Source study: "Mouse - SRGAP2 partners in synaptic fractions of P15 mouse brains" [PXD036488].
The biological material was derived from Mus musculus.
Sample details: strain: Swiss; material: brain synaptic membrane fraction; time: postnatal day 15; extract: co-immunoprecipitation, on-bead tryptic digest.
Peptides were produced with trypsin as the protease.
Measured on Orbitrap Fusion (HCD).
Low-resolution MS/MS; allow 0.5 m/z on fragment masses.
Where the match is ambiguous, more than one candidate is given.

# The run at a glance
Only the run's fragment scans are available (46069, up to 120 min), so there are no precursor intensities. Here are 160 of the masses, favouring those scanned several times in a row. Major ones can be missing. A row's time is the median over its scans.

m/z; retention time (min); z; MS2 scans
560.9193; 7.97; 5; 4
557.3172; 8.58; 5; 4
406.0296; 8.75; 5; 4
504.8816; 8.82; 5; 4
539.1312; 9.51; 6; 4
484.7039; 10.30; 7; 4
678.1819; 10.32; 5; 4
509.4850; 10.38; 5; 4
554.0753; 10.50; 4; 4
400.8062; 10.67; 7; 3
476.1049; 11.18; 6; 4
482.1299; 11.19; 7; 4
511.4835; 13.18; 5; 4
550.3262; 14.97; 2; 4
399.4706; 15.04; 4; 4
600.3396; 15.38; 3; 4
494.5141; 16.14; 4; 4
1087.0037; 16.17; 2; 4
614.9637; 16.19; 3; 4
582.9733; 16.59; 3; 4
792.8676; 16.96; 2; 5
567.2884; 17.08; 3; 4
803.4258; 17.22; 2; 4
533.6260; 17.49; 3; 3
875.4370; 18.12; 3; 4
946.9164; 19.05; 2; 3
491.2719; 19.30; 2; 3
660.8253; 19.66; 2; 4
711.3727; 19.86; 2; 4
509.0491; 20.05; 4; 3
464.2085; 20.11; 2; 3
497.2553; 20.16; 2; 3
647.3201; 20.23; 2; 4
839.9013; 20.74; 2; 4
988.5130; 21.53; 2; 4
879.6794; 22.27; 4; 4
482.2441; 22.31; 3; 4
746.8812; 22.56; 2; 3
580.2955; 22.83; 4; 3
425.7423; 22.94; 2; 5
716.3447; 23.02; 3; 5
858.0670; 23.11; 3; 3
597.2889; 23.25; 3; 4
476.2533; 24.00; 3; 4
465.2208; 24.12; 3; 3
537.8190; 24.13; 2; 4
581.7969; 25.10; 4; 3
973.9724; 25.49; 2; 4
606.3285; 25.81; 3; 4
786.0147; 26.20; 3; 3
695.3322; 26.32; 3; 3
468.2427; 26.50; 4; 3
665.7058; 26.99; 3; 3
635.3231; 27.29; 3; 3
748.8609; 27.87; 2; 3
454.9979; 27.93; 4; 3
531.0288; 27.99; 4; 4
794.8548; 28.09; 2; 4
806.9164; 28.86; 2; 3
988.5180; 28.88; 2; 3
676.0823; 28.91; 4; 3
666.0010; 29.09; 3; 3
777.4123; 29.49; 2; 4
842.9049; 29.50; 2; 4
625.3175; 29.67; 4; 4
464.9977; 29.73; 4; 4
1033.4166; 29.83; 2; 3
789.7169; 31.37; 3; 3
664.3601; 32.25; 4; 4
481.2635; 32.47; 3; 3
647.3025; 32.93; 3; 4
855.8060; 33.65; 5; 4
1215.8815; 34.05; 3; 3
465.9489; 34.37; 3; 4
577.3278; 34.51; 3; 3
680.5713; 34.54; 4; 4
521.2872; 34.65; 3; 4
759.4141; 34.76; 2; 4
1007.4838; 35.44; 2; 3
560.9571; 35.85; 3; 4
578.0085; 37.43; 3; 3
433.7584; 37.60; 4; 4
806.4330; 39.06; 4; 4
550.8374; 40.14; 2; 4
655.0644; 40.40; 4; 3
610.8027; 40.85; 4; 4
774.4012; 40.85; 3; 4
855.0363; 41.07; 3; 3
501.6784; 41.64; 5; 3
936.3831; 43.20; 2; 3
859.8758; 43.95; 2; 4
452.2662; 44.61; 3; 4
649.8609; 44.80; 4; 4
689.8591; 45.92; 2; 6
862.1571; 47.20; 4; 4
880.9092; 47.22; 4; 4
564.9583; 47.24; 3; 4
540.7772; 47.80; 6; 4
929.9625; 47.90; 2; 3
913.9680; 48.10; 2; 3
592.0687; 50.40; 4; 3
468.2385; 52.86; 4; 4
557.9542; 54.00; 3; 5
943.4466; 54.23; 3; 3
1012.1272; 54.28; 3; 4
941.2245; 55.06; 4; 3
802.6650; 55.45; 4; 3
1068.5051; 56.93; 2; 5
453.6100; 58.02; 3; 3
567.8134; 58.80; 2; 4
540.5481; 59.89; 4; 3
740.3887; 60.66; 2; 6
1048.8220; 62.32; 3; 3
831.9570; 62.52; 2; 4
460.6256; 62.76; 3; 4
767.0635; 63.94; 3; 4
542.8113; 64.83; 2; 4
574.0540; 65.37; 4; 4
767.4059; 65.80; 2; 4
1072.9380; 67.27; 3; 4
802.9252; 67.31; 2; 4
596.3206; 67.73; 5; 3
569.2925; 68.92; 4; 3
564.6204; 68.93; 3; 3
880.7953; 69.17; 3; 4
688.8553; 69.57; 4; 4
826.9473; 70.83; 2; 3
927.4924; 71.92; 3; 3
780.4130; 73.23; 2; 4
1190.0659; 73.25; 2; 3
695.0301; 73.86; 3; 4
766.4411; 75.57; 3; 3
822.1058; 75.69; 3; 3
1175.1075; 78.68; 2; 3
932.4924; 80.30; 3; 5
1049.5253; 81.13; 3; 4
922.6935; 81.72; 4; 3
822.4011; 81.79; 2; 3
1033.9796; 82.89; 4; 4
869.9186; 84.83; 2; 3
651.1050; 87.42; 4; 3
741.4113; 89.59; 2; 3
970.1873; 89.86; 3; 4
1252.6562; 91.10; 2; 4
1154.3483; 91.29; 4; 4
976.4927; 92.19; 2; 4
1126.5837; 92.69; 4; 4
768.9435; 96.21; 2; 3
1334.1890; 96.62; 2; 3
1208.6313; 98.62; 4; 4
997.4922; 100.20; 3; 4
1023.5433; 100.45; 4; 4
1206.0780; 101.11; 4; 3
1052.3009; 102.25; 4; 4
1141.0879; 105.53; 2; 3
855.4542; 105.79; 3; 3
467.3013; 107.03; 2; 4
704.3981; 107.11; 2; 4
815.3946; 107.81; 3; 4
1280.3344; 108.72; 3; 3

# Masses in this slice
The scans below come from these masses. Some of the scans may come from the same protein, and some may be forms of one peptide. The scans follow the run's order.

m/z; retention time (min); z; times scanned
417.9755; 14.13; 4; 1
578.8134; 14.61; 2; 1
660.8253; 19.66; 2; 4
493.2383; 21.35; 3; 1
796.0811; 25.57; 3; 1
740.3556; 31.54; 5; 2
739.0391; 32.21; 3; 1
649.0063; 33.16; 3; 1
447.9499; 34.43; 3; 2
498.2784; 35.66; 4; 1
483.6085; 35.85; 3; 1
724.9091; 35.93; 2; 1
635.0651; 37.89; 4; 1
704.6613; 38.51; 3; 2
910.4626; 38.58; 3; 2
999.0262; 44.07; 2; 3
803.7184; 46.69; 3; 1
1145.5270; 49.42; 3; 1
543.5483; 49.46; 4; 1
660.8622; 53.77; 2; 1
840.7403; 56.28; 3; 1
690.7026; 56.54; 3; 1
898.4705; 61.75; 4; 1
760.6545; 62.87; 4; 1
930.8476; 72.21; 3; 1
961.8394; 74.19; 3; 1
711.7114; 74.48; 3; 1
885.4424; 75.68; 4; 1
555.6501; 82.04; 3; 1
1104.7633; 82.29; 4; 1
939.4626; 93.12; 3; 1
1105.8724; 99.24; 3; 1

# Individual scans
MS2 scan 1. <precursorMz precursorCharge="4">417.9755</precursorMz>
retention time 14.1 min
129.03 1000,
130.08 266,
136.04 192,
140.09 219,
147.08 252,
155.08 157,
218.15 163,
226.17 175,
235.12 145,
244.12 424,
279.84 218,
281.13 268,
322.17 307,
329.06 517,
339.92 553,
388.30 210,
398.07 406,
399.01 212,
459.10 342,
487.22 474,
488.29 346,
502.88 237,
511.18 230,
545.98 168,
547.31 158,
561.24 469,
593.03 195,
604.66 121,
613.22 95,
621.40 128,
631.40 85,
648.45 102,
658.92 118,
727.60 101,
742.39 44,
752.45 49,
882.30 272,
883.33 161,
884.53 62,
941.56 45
Peak labels: y1 (147.08), y2 (244.12), y5 (561.24), y5^2 (281.13), y8 (882.30), b3 (329.06), b5 (487.22), b6^2 (279.84), b10^2 (511.18), y2-18 (226.17), y10-18^2 (547.31), b4-18 (398.07), b11-18^2 (545.98), a1 or y1-18 (129.03), Imm-Y (136.04), y8 iso1 (883.33)
Matches:
  RTASAATKPHSPGYPK (high)

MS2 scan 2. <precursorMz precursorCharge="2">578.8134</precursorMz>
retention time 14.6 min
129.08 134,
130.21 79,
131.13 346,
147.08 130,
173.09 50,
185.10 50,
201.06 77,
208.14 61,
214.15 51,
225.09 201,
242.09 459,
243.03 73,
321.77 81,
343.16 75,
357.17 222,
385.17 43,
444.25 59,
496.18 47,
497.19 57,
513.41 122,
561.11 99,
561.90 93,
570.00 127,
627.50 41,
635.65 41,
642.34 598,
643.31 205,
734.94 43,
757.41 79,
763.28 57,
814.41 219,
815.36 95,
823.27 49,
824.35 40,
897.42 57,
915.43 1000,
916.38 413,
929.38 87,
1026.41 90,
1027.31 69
Peak labels: y1 (147.08), y3 (357.17), y4 (444.25), y6 (642.34), y6^2 (321.77), y7 (757.41), y8 (814.41), y9 (915.43), b2 (242.09), b3 (343.16), y1-18 (129.08), y10-17 (1026.41), y10-18^2 (513.41), b2-17 (225.09), b5-18 (497.19), a2 (214.15), precursor-18^2 (570.00), y6 iso1 (643.31), y8 iso1 (815.36), y9 iso1 (916.38), y10-17 iso1 (1027.31)
Matches:
  LQTGDPTSPIK (high)

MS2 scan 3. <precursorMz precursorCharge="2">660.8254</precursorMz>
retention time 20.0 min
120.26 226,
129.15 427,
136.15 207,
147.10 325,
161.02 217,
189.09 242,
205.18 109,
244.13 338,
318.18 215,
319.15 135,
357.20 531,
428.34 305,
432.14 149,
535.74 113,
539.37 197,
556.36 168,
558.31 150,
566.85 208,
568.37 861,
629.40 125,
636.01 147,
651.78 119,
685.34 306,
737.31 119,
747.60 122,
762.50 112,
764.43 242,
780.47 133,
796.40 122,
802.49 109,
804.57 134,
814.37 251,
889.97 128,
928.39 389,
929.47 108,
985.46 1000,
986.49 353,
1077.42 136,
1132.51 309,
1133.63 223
Peak labels: y1 (147.10), y3 (357.20), y4 (428.34), y5 (556.36), y6 (685.34), y7 (814.37), y8 (928.39), y9 (985.46), y10 (1132.51), y10^2 (566.85), b2 (189.09), y1-18 (129.15), y5-17 (539.37), y7-18 (796.40), b3-18 (318.18), a2 (161.02), a7 (737.31), precursor-18^2 (651.78), y8 iso1 (929.47), y9 iso1 (986.49), y10 iso1 (1133.63)
Matches:
  STFGNEEQAPLK (high)

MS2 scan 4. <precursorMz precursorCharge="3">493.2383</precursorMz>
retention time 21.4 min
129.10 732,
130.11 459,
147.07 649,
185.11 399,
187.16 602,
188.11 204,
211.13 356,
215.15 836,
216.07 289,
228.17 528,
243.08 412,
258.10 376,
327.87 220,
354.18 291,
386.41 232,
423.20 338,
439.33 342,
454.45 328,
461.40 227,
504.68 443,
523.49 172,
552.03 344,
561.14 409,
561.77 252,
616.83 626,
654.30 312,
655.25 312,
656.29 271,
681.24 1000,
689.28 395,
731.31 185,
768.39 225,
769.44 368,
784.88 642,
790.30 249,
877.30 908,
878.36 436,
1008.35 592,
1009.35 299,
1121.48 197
Peak labels: y1 (147.07), y3 (423.20), y4 (552.03), y5 (689.28), y6 (790.30), y7 (877.30), y7^2 (439.33), y8 (1008.35), y8^2 (504.68), y9 (1121.48), y9^2 (561.14), b2 (228.17), y1-18 (129.10), b7-18^2 (386.41), y7 iso1 (878.36), y8 iso1 (1009.35)
Matches:
  VQELMSTHEFEK (high)

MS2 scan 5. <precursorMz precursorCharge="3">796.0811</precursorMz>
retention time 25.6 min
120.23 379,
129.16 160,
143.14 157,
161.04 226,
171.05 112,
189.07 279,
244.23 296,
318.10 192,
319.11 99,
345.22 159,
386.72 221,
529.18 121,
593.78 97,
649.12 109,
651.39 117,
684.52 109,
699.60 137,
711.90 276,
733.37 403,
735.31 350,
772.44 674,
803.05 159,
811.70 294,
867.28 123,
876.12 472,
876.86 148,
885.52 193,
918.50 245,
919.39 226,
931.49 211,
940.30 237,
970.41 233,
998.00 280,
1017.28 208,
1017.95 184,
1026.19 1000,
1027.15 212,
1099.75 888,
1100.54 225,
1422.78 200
Against scan 3, this peptide measures about 1065.59 Da heavier. The peaks in common include that scan's b2. Shifted by that mass, divided by the ion's charge: scan 3's y3 to 1422.78 (y13 here), y10^2 to 1099.75 (y20^2 here).
Peak labels: y2 (244.23), y3 (345.22), y7 (772.44), y7^2 (386.72), y8 (885.52), y13 (1422.78), y13^2 (711.90), y15^2 (811.70), y16^2 (876.12), y18^2 (998.00), y19^2 (1026.19), y19^3 (684.52), y20^2 (1099.75), y20^3 (733.37), b2 (189.07), y1-18 (129.16), y17-18^2 (931.49), y19-18^2 (1017.28), b2-18 (171.05), b3-18 (318.10), a2 (161.04), Imm-F (120.23)
Matches:
  STFGNEEQAPLKQALPSKDTPK (high)

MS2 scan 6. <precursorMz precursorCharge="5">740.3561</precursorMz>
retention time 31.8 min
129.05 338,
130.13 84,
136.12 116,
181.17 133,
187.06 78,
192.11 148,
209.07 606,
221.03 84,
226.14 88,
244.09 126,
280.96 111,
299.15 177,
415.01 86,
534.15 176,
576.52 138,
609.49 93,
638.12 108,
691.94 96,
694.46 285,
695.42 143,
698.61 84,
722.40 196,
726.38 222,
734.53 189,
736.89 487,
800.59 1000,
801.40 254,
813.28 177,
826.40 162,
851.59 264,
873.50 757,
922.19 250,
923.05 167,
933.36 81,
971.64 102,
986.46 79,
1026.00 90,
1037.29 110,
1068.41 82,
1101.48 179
Peak labels: y10^2 (638.12), y13^2 (800.59), y15^2 (922.19), y16^2 (971.64), y17^2 (1037.29), y17^3 (691.94), y26^3 (1068.41), b2 (209.07), b7 (726.38), b14^2 (813.28), a2 (181.17), y11^2 or b18-18^3 (694.46), y18^2 or y27^3 (1101.48), precursor-18^5 (736.89), Imm-Y (136.12)
Matches:
  AHSTVETERLDQEEMVDKPDIGSYERHQIER (fairly high)

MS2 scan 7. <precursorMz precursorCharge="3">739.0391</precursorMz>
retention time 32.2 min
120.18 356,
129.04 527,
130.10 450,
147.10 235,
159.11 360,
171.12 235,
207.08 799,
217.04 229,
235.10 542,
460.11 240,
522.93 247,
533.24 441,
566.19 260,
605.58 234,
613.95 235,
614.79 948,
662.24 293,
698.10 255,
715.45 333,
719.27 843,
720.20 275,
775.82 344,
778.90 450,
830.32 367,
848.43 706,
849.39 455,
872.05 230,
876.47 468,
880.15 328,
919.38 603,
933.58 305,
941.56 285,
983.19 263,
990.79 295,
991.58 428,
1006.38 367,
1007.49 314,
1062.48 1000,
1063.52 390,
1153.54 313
Peak labels: y1 (147.10), y5 (533.24), y6 (662.24), y7 (719.27), y8 (848.43), y9 (919.38), y9^2 (460.11), y10 (1006.38), y11 (1153.54), y18^2 (941.56), y19^2 (990.79), b2 (235.10), b8 (876.47), b9 (933.58), b10 (1062.48), b11^2 (605.58), y1-18 (129.04), b2-18 (217.04), b10-18^2 (522.93), a2 (207.08), Imm-F (120.18), y7 iso1 (720.20), y8 iso1 (849.39), b10 iso1 (1063.52)
Matches:
  SFVTRVSVGEFSAEGEGNSKK (high)

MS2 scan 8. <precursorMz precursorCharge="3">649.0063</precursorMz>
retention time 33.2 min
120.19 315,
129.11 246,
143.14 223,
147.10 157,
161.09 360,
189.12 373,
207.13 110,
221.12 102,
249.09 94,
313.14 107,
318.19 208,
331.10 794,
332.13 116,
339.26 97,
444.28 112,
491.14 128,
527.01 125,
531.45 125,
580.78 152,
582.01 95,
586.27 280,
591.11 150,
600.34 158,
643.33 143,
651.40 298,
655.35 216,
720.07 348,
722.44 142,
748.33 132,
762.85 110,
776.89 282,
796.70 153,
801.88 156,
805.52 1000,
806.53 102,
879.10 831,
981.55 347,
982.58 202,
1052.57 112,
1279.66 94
Compared with scan 5, the neutral mass is about 441.22 Da lighter. Shared peaks include scan 5's b2. Shifted by that mass, divided by the ion's charge: that scan's y7 to 331.10 (y3 here), y8 to 444.28 (y4 here), y13 to 981.55 (y9 here), y13^2 to 491.14 (y9^2 here), y15^2 to 591.11 (y11^2 here).
Peak labels: y1 (147.10), y3 (331.10), y4 (444.28), y6 (643.33), y9 (981.55), y9^2 (491.14), y10 (1052.57), y10^2 (527.01), y11^2 (591.11), y12^2 (655.35), y13^2 (720.07), y14^2 (776.89), y15^2 (805.52), y16^2 (879.10), y16^3 (586.27), b2 (189.12), y1-18 (129.11), y3-18 (313.14), b3-18 (318.19), b7-17 (748.33), a2 (161.09), b10^2 or y15-18^3 (531.45), Imm-F (120.19), y9 iso1 (982.58)
Matches:
  STFGNEEQAPLKQALPSK (high)

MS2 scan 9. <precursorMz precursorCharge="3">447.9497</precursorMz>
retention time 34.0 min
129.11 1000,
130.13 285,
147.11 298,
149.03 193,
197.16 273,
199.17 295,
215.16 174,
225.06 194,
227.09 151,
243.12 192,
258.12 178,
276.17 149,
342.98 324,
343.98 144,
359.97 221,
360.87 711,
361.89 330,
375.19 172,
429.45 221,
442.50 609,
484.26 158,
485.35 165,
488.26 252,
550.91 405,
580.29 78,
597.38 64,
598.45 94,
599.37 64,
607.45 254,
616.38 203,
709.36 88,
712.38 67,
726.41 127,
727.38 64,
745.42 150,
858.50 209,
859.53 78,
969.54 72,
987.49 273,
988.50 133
Peak labels: y1 (147.11), y2 (276.17), y3 (375.19), y4 (488.26), y5 (616.38), y6 (745.42), y7 (858.50), y8 (987.49), y9^2 (550.91), y10^2 (607.45), b5 (597.38), b6 (726.41), y1-18 (129.11), y2-18 (258.12), y8-18 (969.54), y8-18^2 (485.35), b2-17 (225.06), b5-17 (580.29), b6-17 (709.36), b4 or b8^2 (484.26), b10^2 or y10-18^2 (598.45), y7 iso1 (859.53), y8 iso1 (988.50)
Matches:
  KIIELEKLVEK (high)

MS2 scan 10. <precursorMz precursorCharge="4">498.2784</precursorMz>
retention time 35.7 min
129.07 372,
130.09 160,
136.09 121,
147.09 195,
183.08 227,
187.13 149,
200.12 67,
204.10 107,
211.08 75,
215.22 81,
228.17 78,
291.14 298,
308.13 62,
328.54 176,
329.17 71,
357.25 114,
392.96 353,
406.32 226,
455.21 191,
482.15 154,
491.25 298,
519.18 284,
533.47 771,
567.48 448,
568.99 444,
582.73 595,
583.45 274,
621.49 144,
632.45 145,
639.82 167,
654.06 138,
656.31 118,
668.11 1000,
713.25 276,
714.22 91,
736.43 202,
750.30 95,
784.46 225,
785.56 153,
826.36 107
Peak labels: y1 (147.09), y2 (204.10), y3 (291.14), y4 (406.32), y5 (519.18), y6 (656.31), y7 (713.25), y7^2 (357.25), y8 (826.36), b10^2 (533.47), b11^2 (582.73), b13^2 (668.11), b14^2 (736.43), b16^3 (567.48), y1-18 (129.07), y2-17 (187.13), y10^3 or y6^2 (328.54), b8^2 or a4 (455.21), y7 iso1 (714.22)
Matches:
  [Acetyl]-AGRRVNVNVGVLGHIDSGK (high)

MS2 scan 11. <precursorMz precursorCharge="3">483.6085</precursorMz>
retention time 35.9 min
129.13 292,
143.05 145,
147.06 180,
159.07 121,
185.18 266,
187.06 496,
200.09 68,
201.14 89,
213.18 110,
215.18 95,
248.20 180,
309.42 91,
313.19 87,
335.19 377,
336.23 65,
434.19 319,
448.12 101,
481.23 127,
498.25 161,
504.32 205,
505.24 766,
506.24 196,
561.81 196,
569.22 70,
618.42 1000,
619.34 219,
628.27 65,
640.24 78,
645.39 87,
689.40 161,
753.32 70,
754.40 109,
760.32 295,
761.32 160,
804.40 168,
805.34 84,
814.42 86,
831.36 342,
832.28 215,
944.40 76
Peak labels: y1 (147.06), y2 (248.20), y3 (335.19), y4 (434.19), y5 (505.24), y6 (618.42), y7 (689.40), y8 (804.40), y11^2 (569.22), b2 (200.09), b3 (313.19), b5 (498.25), b6 (645.39), b7 (760.32), b8 (831.36), b9 (944.40), y1-18 (129.13), b5-17 (481.23), b6-17 (628.27), y5 iso1 (506.24), y6 iso1 (619.34), b7 iso1 (761.32), y8 iso1 (805.34), b8 iso1 (832.28)
Matches:
  KAIQGFDALAVSTK (high)

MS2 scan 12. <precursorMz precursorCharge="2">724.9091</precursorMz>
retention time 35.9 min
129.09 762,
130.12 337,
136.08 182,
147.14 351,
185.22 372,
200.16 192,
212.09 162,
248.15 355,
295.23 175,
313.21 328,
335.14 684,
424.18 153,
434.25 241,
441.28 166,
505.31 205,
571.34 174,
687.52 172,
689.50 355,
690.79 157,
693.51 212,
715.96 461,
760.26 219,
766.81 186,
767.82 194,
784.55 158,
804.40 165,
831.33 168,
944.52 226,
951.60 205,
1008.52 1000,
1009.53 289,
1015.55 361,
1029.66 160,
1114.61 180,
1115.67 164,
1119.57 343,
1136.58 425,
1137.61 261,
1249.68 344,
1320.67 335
The same neutral mass as scan 11, in a different charge state and at about the same time. Shared peaks include scan 11's b9, y1, y2, y3, y4, y5, y7 and y8.
Peak labels: y1 (147.14), y2 (248.15), y3 (335.14), y4 (434.25), y5 (505.31), y7 (689.50), y8 (804.40), y9 (951.60), y10 (1008.52), y11 (1136.58), y12 (1249.68), y13 (1320.67), b2 (200.16), b3 (313.21), b4 (441.28), b7 (760.26), b8 (831.33), b9 (944.52), b10 (1015.55), b11 (1114.61), y1-18 (129.09), y11-17 (1119.57), b3-18 (295.23), b4-17 (424.18), precursor-18^2 (715.96), y10 iso1 (1009.53), y11 iso1 (1137.61)
Matches:
  KAIQGFDALAVSTK (high)

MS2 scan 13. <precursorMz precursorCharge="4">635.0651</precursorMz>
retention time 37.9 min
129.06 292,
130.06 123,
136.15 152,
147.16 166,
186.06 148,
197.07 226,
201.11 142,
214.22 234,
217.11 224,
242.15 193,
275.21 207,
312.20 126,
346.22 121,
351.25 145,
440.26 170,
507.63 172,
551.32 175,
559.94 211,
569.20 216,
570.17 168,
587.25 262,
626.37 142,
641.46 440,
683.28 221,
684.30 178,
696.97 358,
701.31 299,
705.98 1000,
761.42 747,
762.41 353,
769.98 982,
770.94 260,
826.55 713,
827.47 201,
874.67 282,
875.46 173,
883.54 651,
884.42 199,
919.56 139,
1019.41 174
Peak labels: y1 (147.16), y2 (275.21), y6 (762.41), y8 (1019.41), y9^2 (559.94), y10^2 (641.46), y11^2 (705.98), y12^2 (769.98), y13^2 (826.55), y14^2 (883.54), b2 (242.15), b5 (587.25), b6 (701.31), y1-18 (129.06), y11-18^2 (696.97), y14-18^2 (874.67), b3-17 (312.20), b4-18 (440.26), b5-18 (569.20), b6-18 (683.28), a2 (214.22), Imm-Y (136.15)
Matches:
  QLSEENANLQEYVEKETQEKK (high)

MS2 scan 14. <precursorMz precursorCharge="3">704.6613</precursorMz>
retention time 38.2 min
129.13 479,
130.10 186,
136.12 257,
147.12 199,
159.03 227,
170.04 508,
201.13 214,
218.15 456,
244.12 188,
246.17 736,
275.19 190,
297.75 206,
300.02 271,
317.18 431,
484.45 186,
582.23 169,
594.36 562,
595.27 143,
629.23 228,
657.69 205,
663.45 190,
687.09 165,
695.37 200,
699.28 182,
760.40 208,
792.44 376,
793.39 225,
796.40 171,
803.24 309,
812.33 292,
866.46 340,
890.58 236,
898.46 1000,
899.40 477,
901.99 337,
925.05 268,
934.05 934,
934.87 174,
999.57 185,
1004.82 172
Peak labels: y1 (147.12), y2 (275.19), y5 (663.45), y10^2 (657.69), y12^2 (792.44), y14^2 (898.46), y15^2 (934.05), y16^2 (999.57), b2 (246.17), b3 (317.18), y1-18 (129.13), y15-18^2 (925.05), b3-17 (300.02), a2 (218.15)
Matches:
  NMAPDLRQDFNM[Oxidation]MEQKK (medium)
  NMAPDLRQDFNMM[Oxidation]EQKK (very low)

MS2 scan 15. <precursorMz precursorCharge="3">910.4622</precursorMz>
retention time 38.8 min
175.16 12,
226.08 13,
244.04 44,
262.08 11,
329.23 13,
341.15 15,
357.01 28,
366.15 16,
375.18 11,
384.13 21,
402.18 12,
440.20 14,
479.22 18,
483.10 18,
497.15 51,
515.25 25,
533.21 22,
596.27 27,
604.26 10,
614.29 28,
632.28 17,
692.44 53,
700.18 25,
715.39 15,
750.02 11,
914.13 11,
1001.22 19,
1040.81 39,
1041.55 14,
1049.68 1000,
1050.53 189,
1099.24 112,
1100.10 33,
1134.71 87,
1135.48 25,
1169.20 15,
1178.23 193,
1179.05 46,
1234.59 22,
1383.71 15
Peak labels: y12^2 (692.44), y19^2 (1049.68), y19^3 (700.18), y20^2 (1099.24), y21^2 (1134.71), y23^2 (1234.59), b6 (533.21), b3-18 (244.04), b6-18 (515.25), b7-18 (614.29), b23^2 or y22^2 (1178.23)
Matches:
  SSSISAVPSSQSLDSVQPEQSRPVTR (fairly high)

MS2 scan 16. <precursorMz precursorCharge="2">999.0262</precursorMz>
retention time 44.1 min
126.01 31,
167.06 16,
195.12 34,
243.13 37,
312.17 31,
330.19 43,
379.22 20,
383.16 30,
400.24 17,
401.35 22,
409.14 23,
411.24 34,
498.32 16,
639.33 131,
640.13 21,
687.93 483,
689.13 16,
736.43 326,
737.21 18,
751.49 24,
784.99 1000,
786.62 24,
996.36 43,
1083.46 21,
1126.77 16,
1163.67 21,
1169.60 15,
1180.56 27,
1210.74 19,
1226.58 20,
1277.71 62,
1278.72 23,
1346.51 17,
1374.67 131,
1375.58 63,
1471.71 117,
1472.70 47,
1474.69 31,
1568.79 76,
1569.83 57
Peak labels: y4 (400.24), y12 (996.36), y13 (1083.46), y14 (1180.56), y15 (1277.71), y15^2 (639.33), y16 (1374.67), y16^2 (687.93), y17 (1471.71), y17^2 (736.43), y18 (1568.79), y18^2 (784.99), b2 (243.13), b3 (330.19), y4-17 (383.16), y14-17 (1163.67), b3-18 (312.17), b4-18 (411.24), a4 (401.35), y15 iso1 (1278.72), y16 iso1 (1375.58), y17 iso1 (1472.70)
Matches:
  LESVPPPPPSPSAAAAGAPGAR (fairly high)

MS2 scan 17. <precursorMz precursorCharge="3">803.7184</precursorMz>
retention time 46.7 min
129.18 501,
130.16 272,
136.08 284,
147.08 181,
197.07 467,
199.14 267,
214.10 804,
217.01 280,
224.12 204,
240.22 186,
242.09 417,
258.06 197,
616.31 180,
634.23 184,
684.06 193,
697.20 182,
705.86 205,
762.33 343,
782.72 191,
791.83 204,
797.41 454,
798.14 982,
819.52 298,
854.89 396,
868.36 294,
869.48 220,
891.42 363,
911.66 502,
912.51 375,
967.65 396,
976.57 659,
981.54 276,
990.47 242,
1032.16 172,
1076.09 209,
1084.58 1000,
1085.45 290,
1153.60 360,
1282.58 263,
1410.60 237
Compared with scan 13, the neutral mass is about 128.10 Da lighter. Recurring here: that scan's b2 and y1. Moved by the same mass, divided by the ion's charge: that scan's y6 to 634.23 (y5 here), y8 to 891.42 (y7 here), y12^2 to 705.86 (y11^2 here), y14^2 to 819.52 (y13^2 here).
Peak labels: y1 (147.08), y5 (634.23), y6 (762.33), y7 (891.42), y8 (990.47), y9 (1153.60), y10 (1282.58), y11 (1410.60), y11^2 (705.86), y13^2 (819.52), y14^2 (854.89), y15^2 (911.66), y16^2 (976.57), y18^2 (1084.58), b2 (242.09), y2-18 (258.06), y5-18 (616.31), y17-18^2 (1032.16), b2-18 (224.12), b8-18 (868.36), a2 (214.10), Imm-Y (136.08)
Matches:
  QLSEENANLQEYVEKETQEK (high)

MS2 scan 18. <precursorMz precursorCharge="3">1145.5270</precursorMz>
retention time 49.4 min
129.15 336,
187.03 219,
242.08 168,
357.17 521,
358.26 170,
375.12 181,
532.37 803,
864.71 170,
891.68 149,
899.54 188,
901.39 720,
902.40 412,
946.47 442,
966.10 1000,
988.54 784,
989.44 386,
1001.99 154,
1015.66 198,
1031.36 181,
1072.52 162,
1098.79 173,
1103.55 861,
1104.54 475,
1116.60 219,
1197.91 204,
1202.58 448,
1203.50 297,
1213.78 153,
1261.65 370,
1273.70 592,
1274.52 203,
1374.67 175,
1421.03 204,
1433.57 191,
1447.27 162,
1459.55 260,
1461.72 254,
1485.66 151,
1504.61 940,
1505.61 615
Peak labels: y4 (532.37), y8 (901.39), y9 (988.54), y10 (1103.55), y11 (1202.58), y12 (1273.70), y13 (1374.67), y14 (1461.72), y19^2 (966.10), y33^3 (1116.60), b9 (946.47), b12 (1261.65), b14 (1433.57), b15 (1504.61), b21^2 (1031.36), b3-18 (242.08), b18-18^2 (864.71), b22-18^2 or y32-18^3 (1072.52), y8 iso1 (902.40), y9 iso1 (989.44), y10 iso1 (1104.54), y11 iso1 (1203.50), y12 iso1 (1274.52), b15 iso1 (1505.61)
Matches:
  SDGENSRTVSVEGDAPGSDLSTAVDSPGSQPPYR (fairly high)

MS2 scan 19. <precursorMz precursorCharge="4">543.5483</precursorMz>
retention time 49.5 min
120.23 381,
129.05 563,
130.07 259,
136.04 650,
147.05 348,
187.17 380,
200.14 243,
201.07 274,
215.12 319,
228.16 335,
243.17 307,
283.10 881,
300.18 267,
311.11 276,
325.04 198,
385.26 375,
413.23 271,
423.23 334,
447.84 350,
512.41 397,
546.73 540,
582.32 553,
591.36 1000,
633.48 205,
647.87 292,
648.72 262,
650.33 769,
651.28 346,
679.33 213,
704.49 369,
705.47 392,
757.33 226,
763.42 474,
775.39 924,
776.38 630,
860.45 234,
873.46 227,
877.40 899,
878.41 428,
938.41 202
Peak labels: y1 (147.05), y3 (423.23), y5 (650.33), y6 (763.42), y7 (877.40), b9^2 (447.84), b10^2 (512.41), b12^2 (591.36), b13^2 (647.87), y7-17 (860.45), y1-18 or b2^2 (129.05), y5 iso1 (651.28), y7 iso1 (878.41)
Matches:
  KKPAPATEAESALNLNLFEK (high)

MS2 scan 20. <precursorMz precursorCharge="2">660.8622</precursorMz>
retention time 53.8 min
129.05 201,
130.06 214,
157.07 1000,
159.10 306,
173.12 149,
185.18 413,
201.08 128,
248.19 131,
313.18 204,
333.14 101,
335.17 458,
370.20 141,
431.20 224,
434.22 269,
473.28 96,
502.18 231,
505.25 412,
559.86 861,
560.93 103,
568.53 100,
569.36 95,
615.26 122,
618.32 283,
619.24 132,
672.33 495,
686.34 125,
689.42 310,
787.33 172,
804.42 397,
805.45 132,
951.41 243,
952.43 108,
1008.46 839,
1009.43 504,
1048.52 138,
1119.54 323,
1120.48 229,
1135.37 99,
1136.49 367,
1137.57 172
Against scan 12, this peptide measures about 128.09 Da lighter. Shared peaks include that scan's y3, y4, y5, y7, y8, y9, y10 and y11. Moved by the same mass: scan 12's b3 to 185.18 (b2 here), b4 to 313.18 (b3 here).
Peak labels: y2 (248.19), y3 (335.17), y4 (434.22), y5 (505.25), y6 (618.32), y7 (689.42), y8 (804.42), y9 (951.41), y10 (1008.46), y11 (1136.49), b2 (185.18), b3 (313.18), b4 (370.20), y1-18 (129.05), y1-17 (130.06), y7-17 (672.33), y8-17 (787.33), y11-17 (1119.54), b6-17 (615.26), b7-17 (686.34), a2 (157.07), y6 iso1 (619.24), y8 iso1 (805.45), y9 iso1 (952.43), y10 iso1 (1009.43), y11-17 iso1 (1120.48), y11 iso1 (1137.57)
Matches:
  AIQGFDALAVSTK (high)

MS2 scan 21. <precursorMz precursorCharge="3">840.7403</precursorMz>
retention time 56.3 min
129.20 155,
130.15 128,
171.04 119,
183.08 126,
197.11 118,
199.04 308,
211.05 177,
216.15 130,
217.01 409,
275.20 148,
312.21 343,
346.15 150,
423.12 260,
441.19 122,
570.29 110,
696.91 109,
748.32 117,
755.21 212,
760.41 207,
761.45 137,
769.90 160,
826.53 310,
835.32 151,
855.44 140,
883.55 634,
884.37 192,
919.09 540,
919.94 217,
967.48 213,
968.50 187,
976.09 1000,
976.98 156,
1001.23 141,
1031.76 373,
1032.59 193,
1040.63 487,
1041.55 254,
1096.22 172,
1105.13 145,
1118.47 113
Compared with scan 13, the neutral mass is about 17.03 Da lighter. Recurring here: scan 13's y2, y12^2, y13^2 and y14^2. Shifted by that mass: that scan's b5 to 570.29.
Peak labels: y2 (275.20), y9 (1118.47), y12^2 (769.90), y13^2 (826.53), y14^2 (883.55), y15^2 (919.09), y16^2 (976.09), y17^2 (1040.63), y18^2 (1105.13), b3 (312.21), b4 (441.19), b5 (570.29), b7 (755.21), y1-18 (129.20), y11-18^2 (696.91), y18-18^2 (1096.22), b4-18 (423.12), a2 (197.11)
Matches:
  [Gln->pyro-Glu]-QLSEENANLQEYVEKETQEKK (fairly high)

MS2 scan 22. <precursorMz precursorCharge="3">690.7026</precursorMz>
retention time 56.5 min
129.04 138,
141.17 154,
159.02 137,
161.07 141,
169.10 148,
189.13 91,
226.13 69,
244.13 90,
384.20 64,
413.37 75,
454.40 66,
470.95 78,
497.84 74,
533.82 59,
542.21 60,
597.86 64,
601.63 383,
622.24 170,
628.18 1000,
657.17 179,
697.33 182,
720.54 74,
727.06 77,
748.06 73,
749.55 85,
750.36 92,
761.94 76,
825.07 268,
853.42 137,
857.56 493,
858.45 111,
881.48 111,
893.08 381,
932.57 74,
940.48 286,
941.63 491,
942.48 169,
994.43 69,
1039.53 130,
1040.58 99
Peak labels: y2 (244.13), y6 (697.33), y8 (853.42), y9 (940.48), y10 (1039.53), y14^2 (750.36), y17^2 (857.56), y18^2 (893.08), y19^2 (941.63), y19^3 (628.18), b2 (189.13), y1-18 (129.04), y2-18 (226.13), y19-18^2 (932.57), a2 (161.07), y20^3 or y13^2 (657.17), Imm-W (159.02), y10 iso1 (1040.58)
Matches:
  TSPAGGTWSSVVSGVPRLSPK (high)

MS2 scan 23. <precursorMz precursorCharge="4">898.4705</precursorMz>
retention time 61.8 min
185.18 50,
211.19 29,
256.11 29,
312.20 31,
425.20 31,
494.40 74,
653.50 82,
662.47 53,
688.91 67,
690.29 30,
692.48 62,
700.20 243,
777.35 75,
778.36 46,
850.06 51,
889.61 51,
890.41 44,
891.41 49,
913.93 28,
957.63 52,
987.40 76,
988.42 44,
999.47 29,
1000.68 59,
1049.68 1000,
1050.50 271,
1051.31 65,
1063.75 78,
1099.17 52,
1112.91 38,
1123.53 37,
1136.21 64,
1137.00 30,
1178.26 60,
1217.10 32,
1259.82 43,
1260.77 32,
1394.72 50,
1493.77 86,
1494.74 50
Relative to scan 15, this peptide measures about 861.49 Da heavier. The peaks in common include scan 15's y12^2, y19^2, y19^3 and y20^2. Moved by the same mass: scan 15's b6 to 1394.72 (b14 here).
Peak labels: y12^2 (692.48), y15^2 (850.06), y16^2 (913.93), y17^2 (957.63), y19^2 (1049.68), y19^3 (700.20), y20^2 (1099.17), y22^2 (1178.26), y30^3 (1063.75), b2 (185.18), b3 (256.11), b11 (1123.53), b13^2 (662.47), b14 (1394.72), b15 (1493.77), b13-18^2 (653.50), b15 iso1 (1494.74)
Matches:
  LAAFGFVRSSSISAVPSSQSLDSVQPEQSRPVTR (fairly high)

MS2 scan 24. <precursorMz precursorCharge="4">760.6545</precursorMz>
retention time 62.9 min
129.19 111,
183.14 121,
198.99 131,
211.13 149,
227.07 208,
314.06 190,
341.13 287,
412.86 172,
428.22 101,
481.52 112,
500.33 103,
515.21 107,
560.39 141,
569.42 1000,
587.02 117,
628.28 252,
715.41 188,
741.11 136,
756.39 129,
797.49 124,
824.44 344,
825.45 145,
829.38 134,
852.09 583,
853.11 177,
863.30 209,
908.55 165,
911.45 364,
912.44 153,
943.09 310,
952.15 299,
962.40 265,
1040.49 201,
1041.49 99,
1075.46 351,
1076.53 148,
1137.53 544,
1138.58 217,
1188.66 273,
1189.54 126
Peak labels: y3 (341.13), y4 (428.22), y5 (515.21), y6 (628.28), y8 (824.44), y8^2 (412.86), y9 (911.45), y10 (1040.49), y11 (1137.53), y11^2 (569.42), b5 (500.33), b8 (863.30), b9 (962.40), b10 (1075.46), b11 (1188.66), b16^2 (852.09), b17^2 (908.55), b18^2 (952.15), y2-17 (227.07), b2-17 (211.13), b18-18^2 (943.09), precursor-18^4 (756.39), y8 iso1 (825.45), y9 iso1 (912.44), y10 iso1 (1041.49), b10 iso1 (1076.53), y11 iso1 (1138.58), b11 iso1 (1189.54)
Matches:
  RASGQSFEVILKSPSDLSPESPVLSSPPK (high)

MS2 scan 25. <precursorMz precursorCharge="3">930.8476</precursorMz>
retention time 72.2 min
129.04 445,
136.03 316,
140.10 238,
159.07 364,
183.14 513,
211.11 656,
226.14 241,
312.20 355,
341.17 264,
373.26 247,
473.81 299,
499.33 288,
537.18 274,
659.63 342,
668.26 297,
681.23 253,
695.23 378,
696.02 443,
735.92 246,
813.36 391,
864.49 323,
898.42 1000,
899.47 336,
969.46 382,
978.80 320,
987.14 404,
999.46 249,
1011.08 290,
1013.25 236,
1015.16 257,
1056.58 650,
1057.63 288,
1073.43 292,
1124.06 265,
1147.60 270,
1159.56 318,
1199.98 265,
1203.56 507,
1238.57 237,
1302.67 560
Peak labels: y3^2 (159.07), y8 (898.42), y9 (969.46), y10 (1056.58), y11 (1203.56), y12 (1302.67), y20^2 (1015.16), b3 (341.17), b5 (537.18), b9^2 (473.81), b13^2 (659.63), b14^2 (695.23), b22^2 (1124.06), y1-18 (129.04), b10-18 (999.46), b15-18^2 (735.92), y8 iso1 (899.47), y10 iso1 (1057.63)
Matches:
  ALRPVPQLAAEGDAVVFSAPQEVQVAK (high)

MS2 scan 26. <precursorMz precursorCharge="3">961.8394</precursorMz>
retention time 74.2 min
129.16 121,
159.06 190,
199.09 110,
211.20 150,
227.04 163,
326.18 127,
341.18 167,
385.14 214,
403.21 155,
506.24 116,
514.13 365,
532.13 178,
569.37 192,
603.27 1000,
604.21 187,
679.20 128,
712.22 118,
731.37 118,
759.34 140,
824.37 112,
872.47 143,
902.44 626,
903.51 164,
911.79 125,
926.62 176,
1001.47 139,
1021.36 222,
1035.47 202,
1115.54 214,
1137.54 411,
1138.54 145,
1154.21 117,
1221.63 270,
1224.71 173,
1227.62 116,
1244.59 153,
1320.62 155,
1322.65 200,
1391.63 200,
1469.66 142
Compared with scan 24, the neutral mass is about 156.09 Da lighter. The peaks in common include that scan's y3, y8, y11 and y11^2.
Peak labels: y3 (341.18), y8 (824.37), y11 (1137.54), y11^2 (569.37), y12 (1224.71), y18^2 (926.62), y23^2 (1227.62), b2 (159.06), y1-18 (129.16), y2-17 (227.04), b4-18 (326.18), b9-17 (902.44), a5 (403.21), a7 (679.20), b26^2 or y13-17 (1320.62), b9-17 iso1 (903.51), y11 iso1 (1138.54)
Matches:
  ASGQSFEVILKSPSDLSPESPVLSSPPK (fairly high)

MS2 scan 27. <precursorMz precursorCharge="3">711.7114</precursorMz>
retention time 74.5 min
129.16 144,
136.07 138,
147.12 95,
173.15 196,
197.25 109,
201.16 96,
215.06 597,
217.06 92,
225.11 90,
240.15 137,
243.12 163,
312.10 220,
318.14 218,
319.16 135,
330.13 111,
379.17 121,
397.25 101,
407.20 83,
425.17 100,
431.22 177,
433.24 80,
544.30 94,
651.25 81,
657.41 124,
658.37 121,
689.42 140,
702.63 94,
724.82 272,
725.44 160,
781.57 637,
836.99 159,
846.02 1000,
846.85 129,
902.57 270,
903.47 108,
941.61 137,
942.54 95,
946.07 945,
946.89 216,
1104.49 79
Peak labels: y1 (147.12), y4 (433.24), y4^2 (217.06), y6 (651.25), y12^2 (689.42), y13^2 (724.82), y14^2 (781.57), y15^2 (846.02), y16^2 (902.57), y17^2 (946.07), b2 (243.12), b3 (330.13), y1-18 (129.16), y2-17 (201.16), y15-18^2 (836.99), b2-18 (225.11), b3-18 (312.10), b4-18 (425.17), a2 (215.06), a5 (544.30)
Matches:
  ELSIELANIRDEVAFNTAK (high)

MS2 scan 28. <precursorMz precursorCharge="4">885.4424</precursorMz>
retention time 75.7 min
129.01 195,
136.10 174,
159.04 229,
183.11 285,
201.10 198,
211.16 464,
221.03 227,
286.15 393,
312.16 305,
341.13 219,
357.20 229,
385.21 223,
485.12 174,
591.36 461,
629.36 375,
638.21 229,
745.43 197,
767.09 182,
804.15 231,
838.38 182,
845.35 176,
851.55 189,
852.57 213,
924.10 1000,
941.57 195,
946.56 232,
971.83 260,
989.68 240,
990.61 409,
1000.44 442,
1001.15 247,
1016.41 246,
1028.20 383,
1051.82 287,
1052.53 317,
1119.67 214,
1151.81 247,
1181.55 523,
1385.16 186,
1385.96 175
Peak labels: y5 (629.36), y9^2 (485.12), y11 (1181.55), y11^2 (591.36), y19^2 (989.68), y28^2 (1385.16), y28^3 (924.10), y30^3 (990.61), y31^3 (1028.20), b3 (286.15), b4 (385.21), b18^2 (838.38), b21^2 (971.83), y1-18 (129.01), b7-18 (638.21), a4 (357.20)
Matches:
  GDLVALSLPSGPGHGDSDGPISLDVPDGAPDPQRTK as its M+1 isotope (fairly high)

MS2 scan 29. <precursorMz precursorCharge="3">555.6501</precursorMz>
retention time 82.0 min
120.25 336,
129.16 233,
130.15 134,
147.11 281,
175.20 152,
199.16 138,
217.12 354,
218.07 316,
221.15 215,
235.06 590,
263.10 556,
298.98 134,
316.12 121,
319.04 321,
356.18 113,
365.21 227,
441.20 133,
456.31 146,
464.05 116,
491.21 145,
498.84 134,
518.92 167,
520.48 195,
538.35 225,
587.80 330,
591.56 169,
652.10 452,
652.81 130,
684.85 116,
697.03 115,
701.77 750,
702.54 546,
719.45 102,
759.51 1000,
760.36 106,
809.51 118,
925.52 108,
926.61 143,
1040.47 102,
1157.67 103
Peak labels: y1 (147.11), y3 (365.21), y6 (719.45), y10^2 (587.80), y11^2 (652.10), y12^2 (701.77), y13^2 (759.51), b2 (263.10), b4 (491.21), y1-18 (129.16), y10-17 (1157.67), a2 (235.06), Imm-F (120.25)
Matches:
  FDVEIRSVQLLFAK (high)

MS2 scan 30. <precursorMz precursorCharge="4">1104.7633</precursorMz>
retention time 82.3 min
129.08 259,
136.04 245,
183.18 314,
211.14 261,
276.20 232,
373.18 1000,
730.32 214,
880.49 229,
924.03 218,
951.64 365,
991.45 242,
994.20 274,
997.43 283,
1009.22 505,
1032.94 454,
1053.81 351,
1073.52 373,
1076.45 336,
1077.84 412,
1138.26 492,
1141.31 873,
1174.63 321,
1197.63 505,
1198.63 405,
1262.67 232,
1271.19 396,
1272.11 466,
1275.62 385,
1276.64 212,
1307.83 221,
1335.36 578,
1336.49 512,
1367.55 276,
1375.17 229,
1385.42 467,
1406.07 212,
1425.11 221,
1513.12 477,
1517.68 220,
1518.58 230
Peak labels: y2 (276.20), y3 (373.18), y6 (730.32), y9 (1073.52), y10 (1174.63), y11 (1275.62), y13 (1517.68), b16^2 (951.64), b17^2 (1032.94), b18^2 (1076.45), b19^2 (1141.31), b20^2 (1197.63), b21^2 (1271.19), b22^2 (1335.36), b25^2 (1513.12), b25^3 (1009.22), y1-18 (129.08), Imm-Y (136.04), y11 iso1 (1276.64), y13 iso1 (1518.58)
Matches:
  KPQSYEDHIESQSEDQYSELFQVQEITTDDIDLEPEK as its M+3 isotope (fairly high)

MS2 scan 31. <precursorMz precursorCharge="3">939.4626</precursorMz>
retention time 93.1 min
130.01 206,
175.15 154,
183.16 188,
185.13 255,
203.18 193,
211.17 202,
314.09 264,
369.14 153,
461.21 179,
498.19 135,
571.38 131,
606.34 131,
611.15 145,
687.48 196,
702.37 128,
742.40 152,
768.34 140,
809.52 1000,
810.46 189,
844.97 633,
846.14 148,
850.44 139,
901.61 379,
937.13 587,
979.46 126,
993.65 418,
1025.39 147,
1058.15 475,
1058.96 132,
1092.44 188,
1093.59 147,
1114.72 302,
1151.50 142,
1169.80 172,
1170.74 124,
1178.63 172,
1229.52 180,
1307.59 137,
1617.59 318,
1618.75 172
Peak labels: y5 (606.34), y7 (850.44), y8 (979.46), y9 (1092.44), y10 (1229.52), y13 (1617.59), y13^2 (809.52), y14^2 (844.97), y15^2 (901.61), y16^2 (937.13), y17^2 (993.65), y18^2 (1058.15), y19^2 (1114.72), y20^2 (1178.63), y22^2 (1307.59), b2 (203.18), b4 (461.21), b6 (702.37), y1-17 (130.01), y20-18^2 (1169.80), b2-18 (185.13), b3-18 (314.09), a2 (175.15), y9 iso1 (1093.59), y13 iso1 (1618.75)
Matches:
  TTEEQLEIALAPYQHLEEDMQSLK (high)

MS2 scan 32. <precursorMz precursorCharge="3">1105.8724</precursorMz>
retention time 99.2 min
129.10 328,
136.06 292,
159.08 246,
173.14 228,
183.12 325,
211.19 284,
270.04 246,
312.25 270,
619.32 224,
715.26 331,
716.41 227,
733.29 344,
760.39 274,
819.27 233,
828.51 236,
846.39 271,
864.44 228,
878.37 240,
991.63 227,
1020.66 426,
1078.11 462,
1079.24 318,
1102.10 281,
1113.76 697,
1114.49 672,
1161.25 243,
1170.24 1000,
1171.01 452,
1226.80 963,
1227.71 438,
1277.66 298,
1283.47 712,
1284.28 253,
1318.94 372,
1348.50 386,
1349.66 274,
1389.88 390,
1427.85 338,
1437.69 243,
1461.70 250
Peak labels: y6 (619.32), y8 (819.27), y12 (1277.66), y13 (1348.50), y14 (1461.70), y20^2 (1020.66), y21^2 (1078.11), y22^2 (1113.76), y23^2 (1170.24), y24^2 (1226.80), y25^2 (1283.47), y26^2 (1318.94), b9 (864.44), y1-18 (129.10), y23-18^2 (1161.25), b8-18 (733.29), b9-18 (846.39), Imm-Y (136.06), y13 iso1 (1349.66)
Matches:
  SSSTTDTALLLADGSSAYLLAEEAESIGDKGDK (fairly high)

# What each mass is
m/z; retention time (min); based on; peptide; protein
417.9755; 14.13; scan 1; RTASAATKPHSPGYPK; Mtus2
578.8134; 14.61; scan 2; LQTGDPTSPIK; Mtus2
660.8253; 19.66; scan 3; STFGNEEQAPLK; Mtus2
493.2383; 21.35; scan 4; VQELMSTHEFEK; Mtus2
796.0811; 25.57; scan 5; STFGNEEQAPLKQALPSKDTPK; Mtus2
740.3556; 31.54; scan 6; AHSTVETERLDQEEMVDKPDIGSYERHQIER; Dmxl2
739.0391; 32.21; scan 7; SFVTRVSVGEFSAEGEGNSKK; Stau2
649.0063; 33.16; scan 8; STFGNEEQAPLKQALPSK; Mtus2
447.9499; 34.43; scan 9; KIIELEKLVEK; Mtus2
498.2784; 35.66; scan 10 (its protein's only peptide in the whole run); [Acetyl]-AGRRVNVNVGVLGHIDSGK; Eefsec (rests on one peptide)
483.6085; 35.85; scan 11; KAIQGFDALAVSTK; Mtus2
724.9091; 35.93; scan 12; KAIQGFDALAVSTK; Mtus2
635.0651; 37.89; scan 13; QLSEENANLQEYVEKETQEKK; Mtus2
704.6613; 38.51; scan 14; NMAPDLRQDFNM[Oxidation]MEQKK (site uncertain); Add1
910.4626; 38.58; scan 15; SSSISAVPSSQSLDSVQPEQSRPVTR; Mtus2
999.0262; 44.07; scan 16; LESVPPPPPSPSAAAAGAPGAR; Agap2
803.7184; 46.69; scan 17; QLSEENANLQEYVEKETQEK; Mtus2
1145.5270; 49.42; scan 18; SDGENSRTVSVEGDAPGSDLSTAVDSPGSQPPYR; a variant or close relative of Iqsec2
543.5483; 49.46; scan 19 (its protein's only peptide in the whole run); KKPAPATEAESALNLNLFEK; Dhx29 (rests on one peptide)
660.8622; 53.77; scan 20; AIQGFDALAVSTK; Mtus2
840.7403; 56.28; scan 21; [Gln->pyro-Glu]-QLSEENANLQEYVEKETQEKK; Mtus2
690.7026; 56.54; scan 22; TSPAGGTWSSVVSGVPRLSPK; Atxn2
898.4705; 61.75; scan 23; LAAFGFVRSSSISAVPSSQSLDSVQPEQSRPVTR; Mtus2
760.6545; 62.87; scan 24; RASGQSFEVILKSPSDLSPESPVLSSPPK; Stmn3
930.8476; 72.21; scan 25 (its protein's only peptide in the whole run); ALRPVPQLAAEGDAVVFSAPQEVQVAK; Tulp4 (rests on one peptide)
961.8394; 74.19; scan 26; ASGQSFEVILKSPSDLSPESPVLSSPPK; Stmn3
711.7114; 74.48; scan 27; ELSIELANIRDEVAFNTAK; Mtus2
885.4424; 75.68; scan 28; GDLVALSLPSGPGHGDSDGPISLDVPDGAPDPQRTK as its M+1 isotope; Tmcc2
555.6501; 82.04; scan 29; FDVEIRSVQLLFAK; Vps13c
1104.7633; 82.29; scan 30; KPQSYEDHIESQSEDQYSELFQVQEITTDDIDLEPEK as its M+3 isotope; Dmxl2
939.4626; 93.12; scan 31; TTEEQLEIALAPYQHLEEDMQSLK; Mtus2
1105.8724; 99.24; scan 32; SSSTTDTALLLADGSSAYLLAEEAESIGDKGDK; Tmcc2

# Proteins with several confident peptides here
- Scans 1, 2, 3, 4, 5, 8, 9, 11, 12, 13, 15, 17, 20, 21, 23, 27 and 31: 15 peptides of Microtubule-associated tumor suppressor candidate 2 homolog (Mtus2, Q3UHD3). These scans cover residues 833-888, 941-956, 1005-1018, 1033-1051, 1151-1162, 1204-1227, 1243-1253, 1284-1304 and 1317-1327 of its 1353 residues.
- Scans 6 and 30: 2 peptides of DmX-like protein 2 (Dmxl2, Q8BPN8). These scans cover residues 1451-1487 and 2096-2126 of its 3032 residues.
- Scans 24 and 26: 2 peptides of Stathmin-3 (Stmn3, O70166). These scans cover residues 48-76 of its 180 residues.
- Scans 28 and 32: 2 peptides of Transmembrane and coiled-coil domains protein 2 (Tmcc2, Q80W04). These scans cover residues 215-283 of its 706 residues.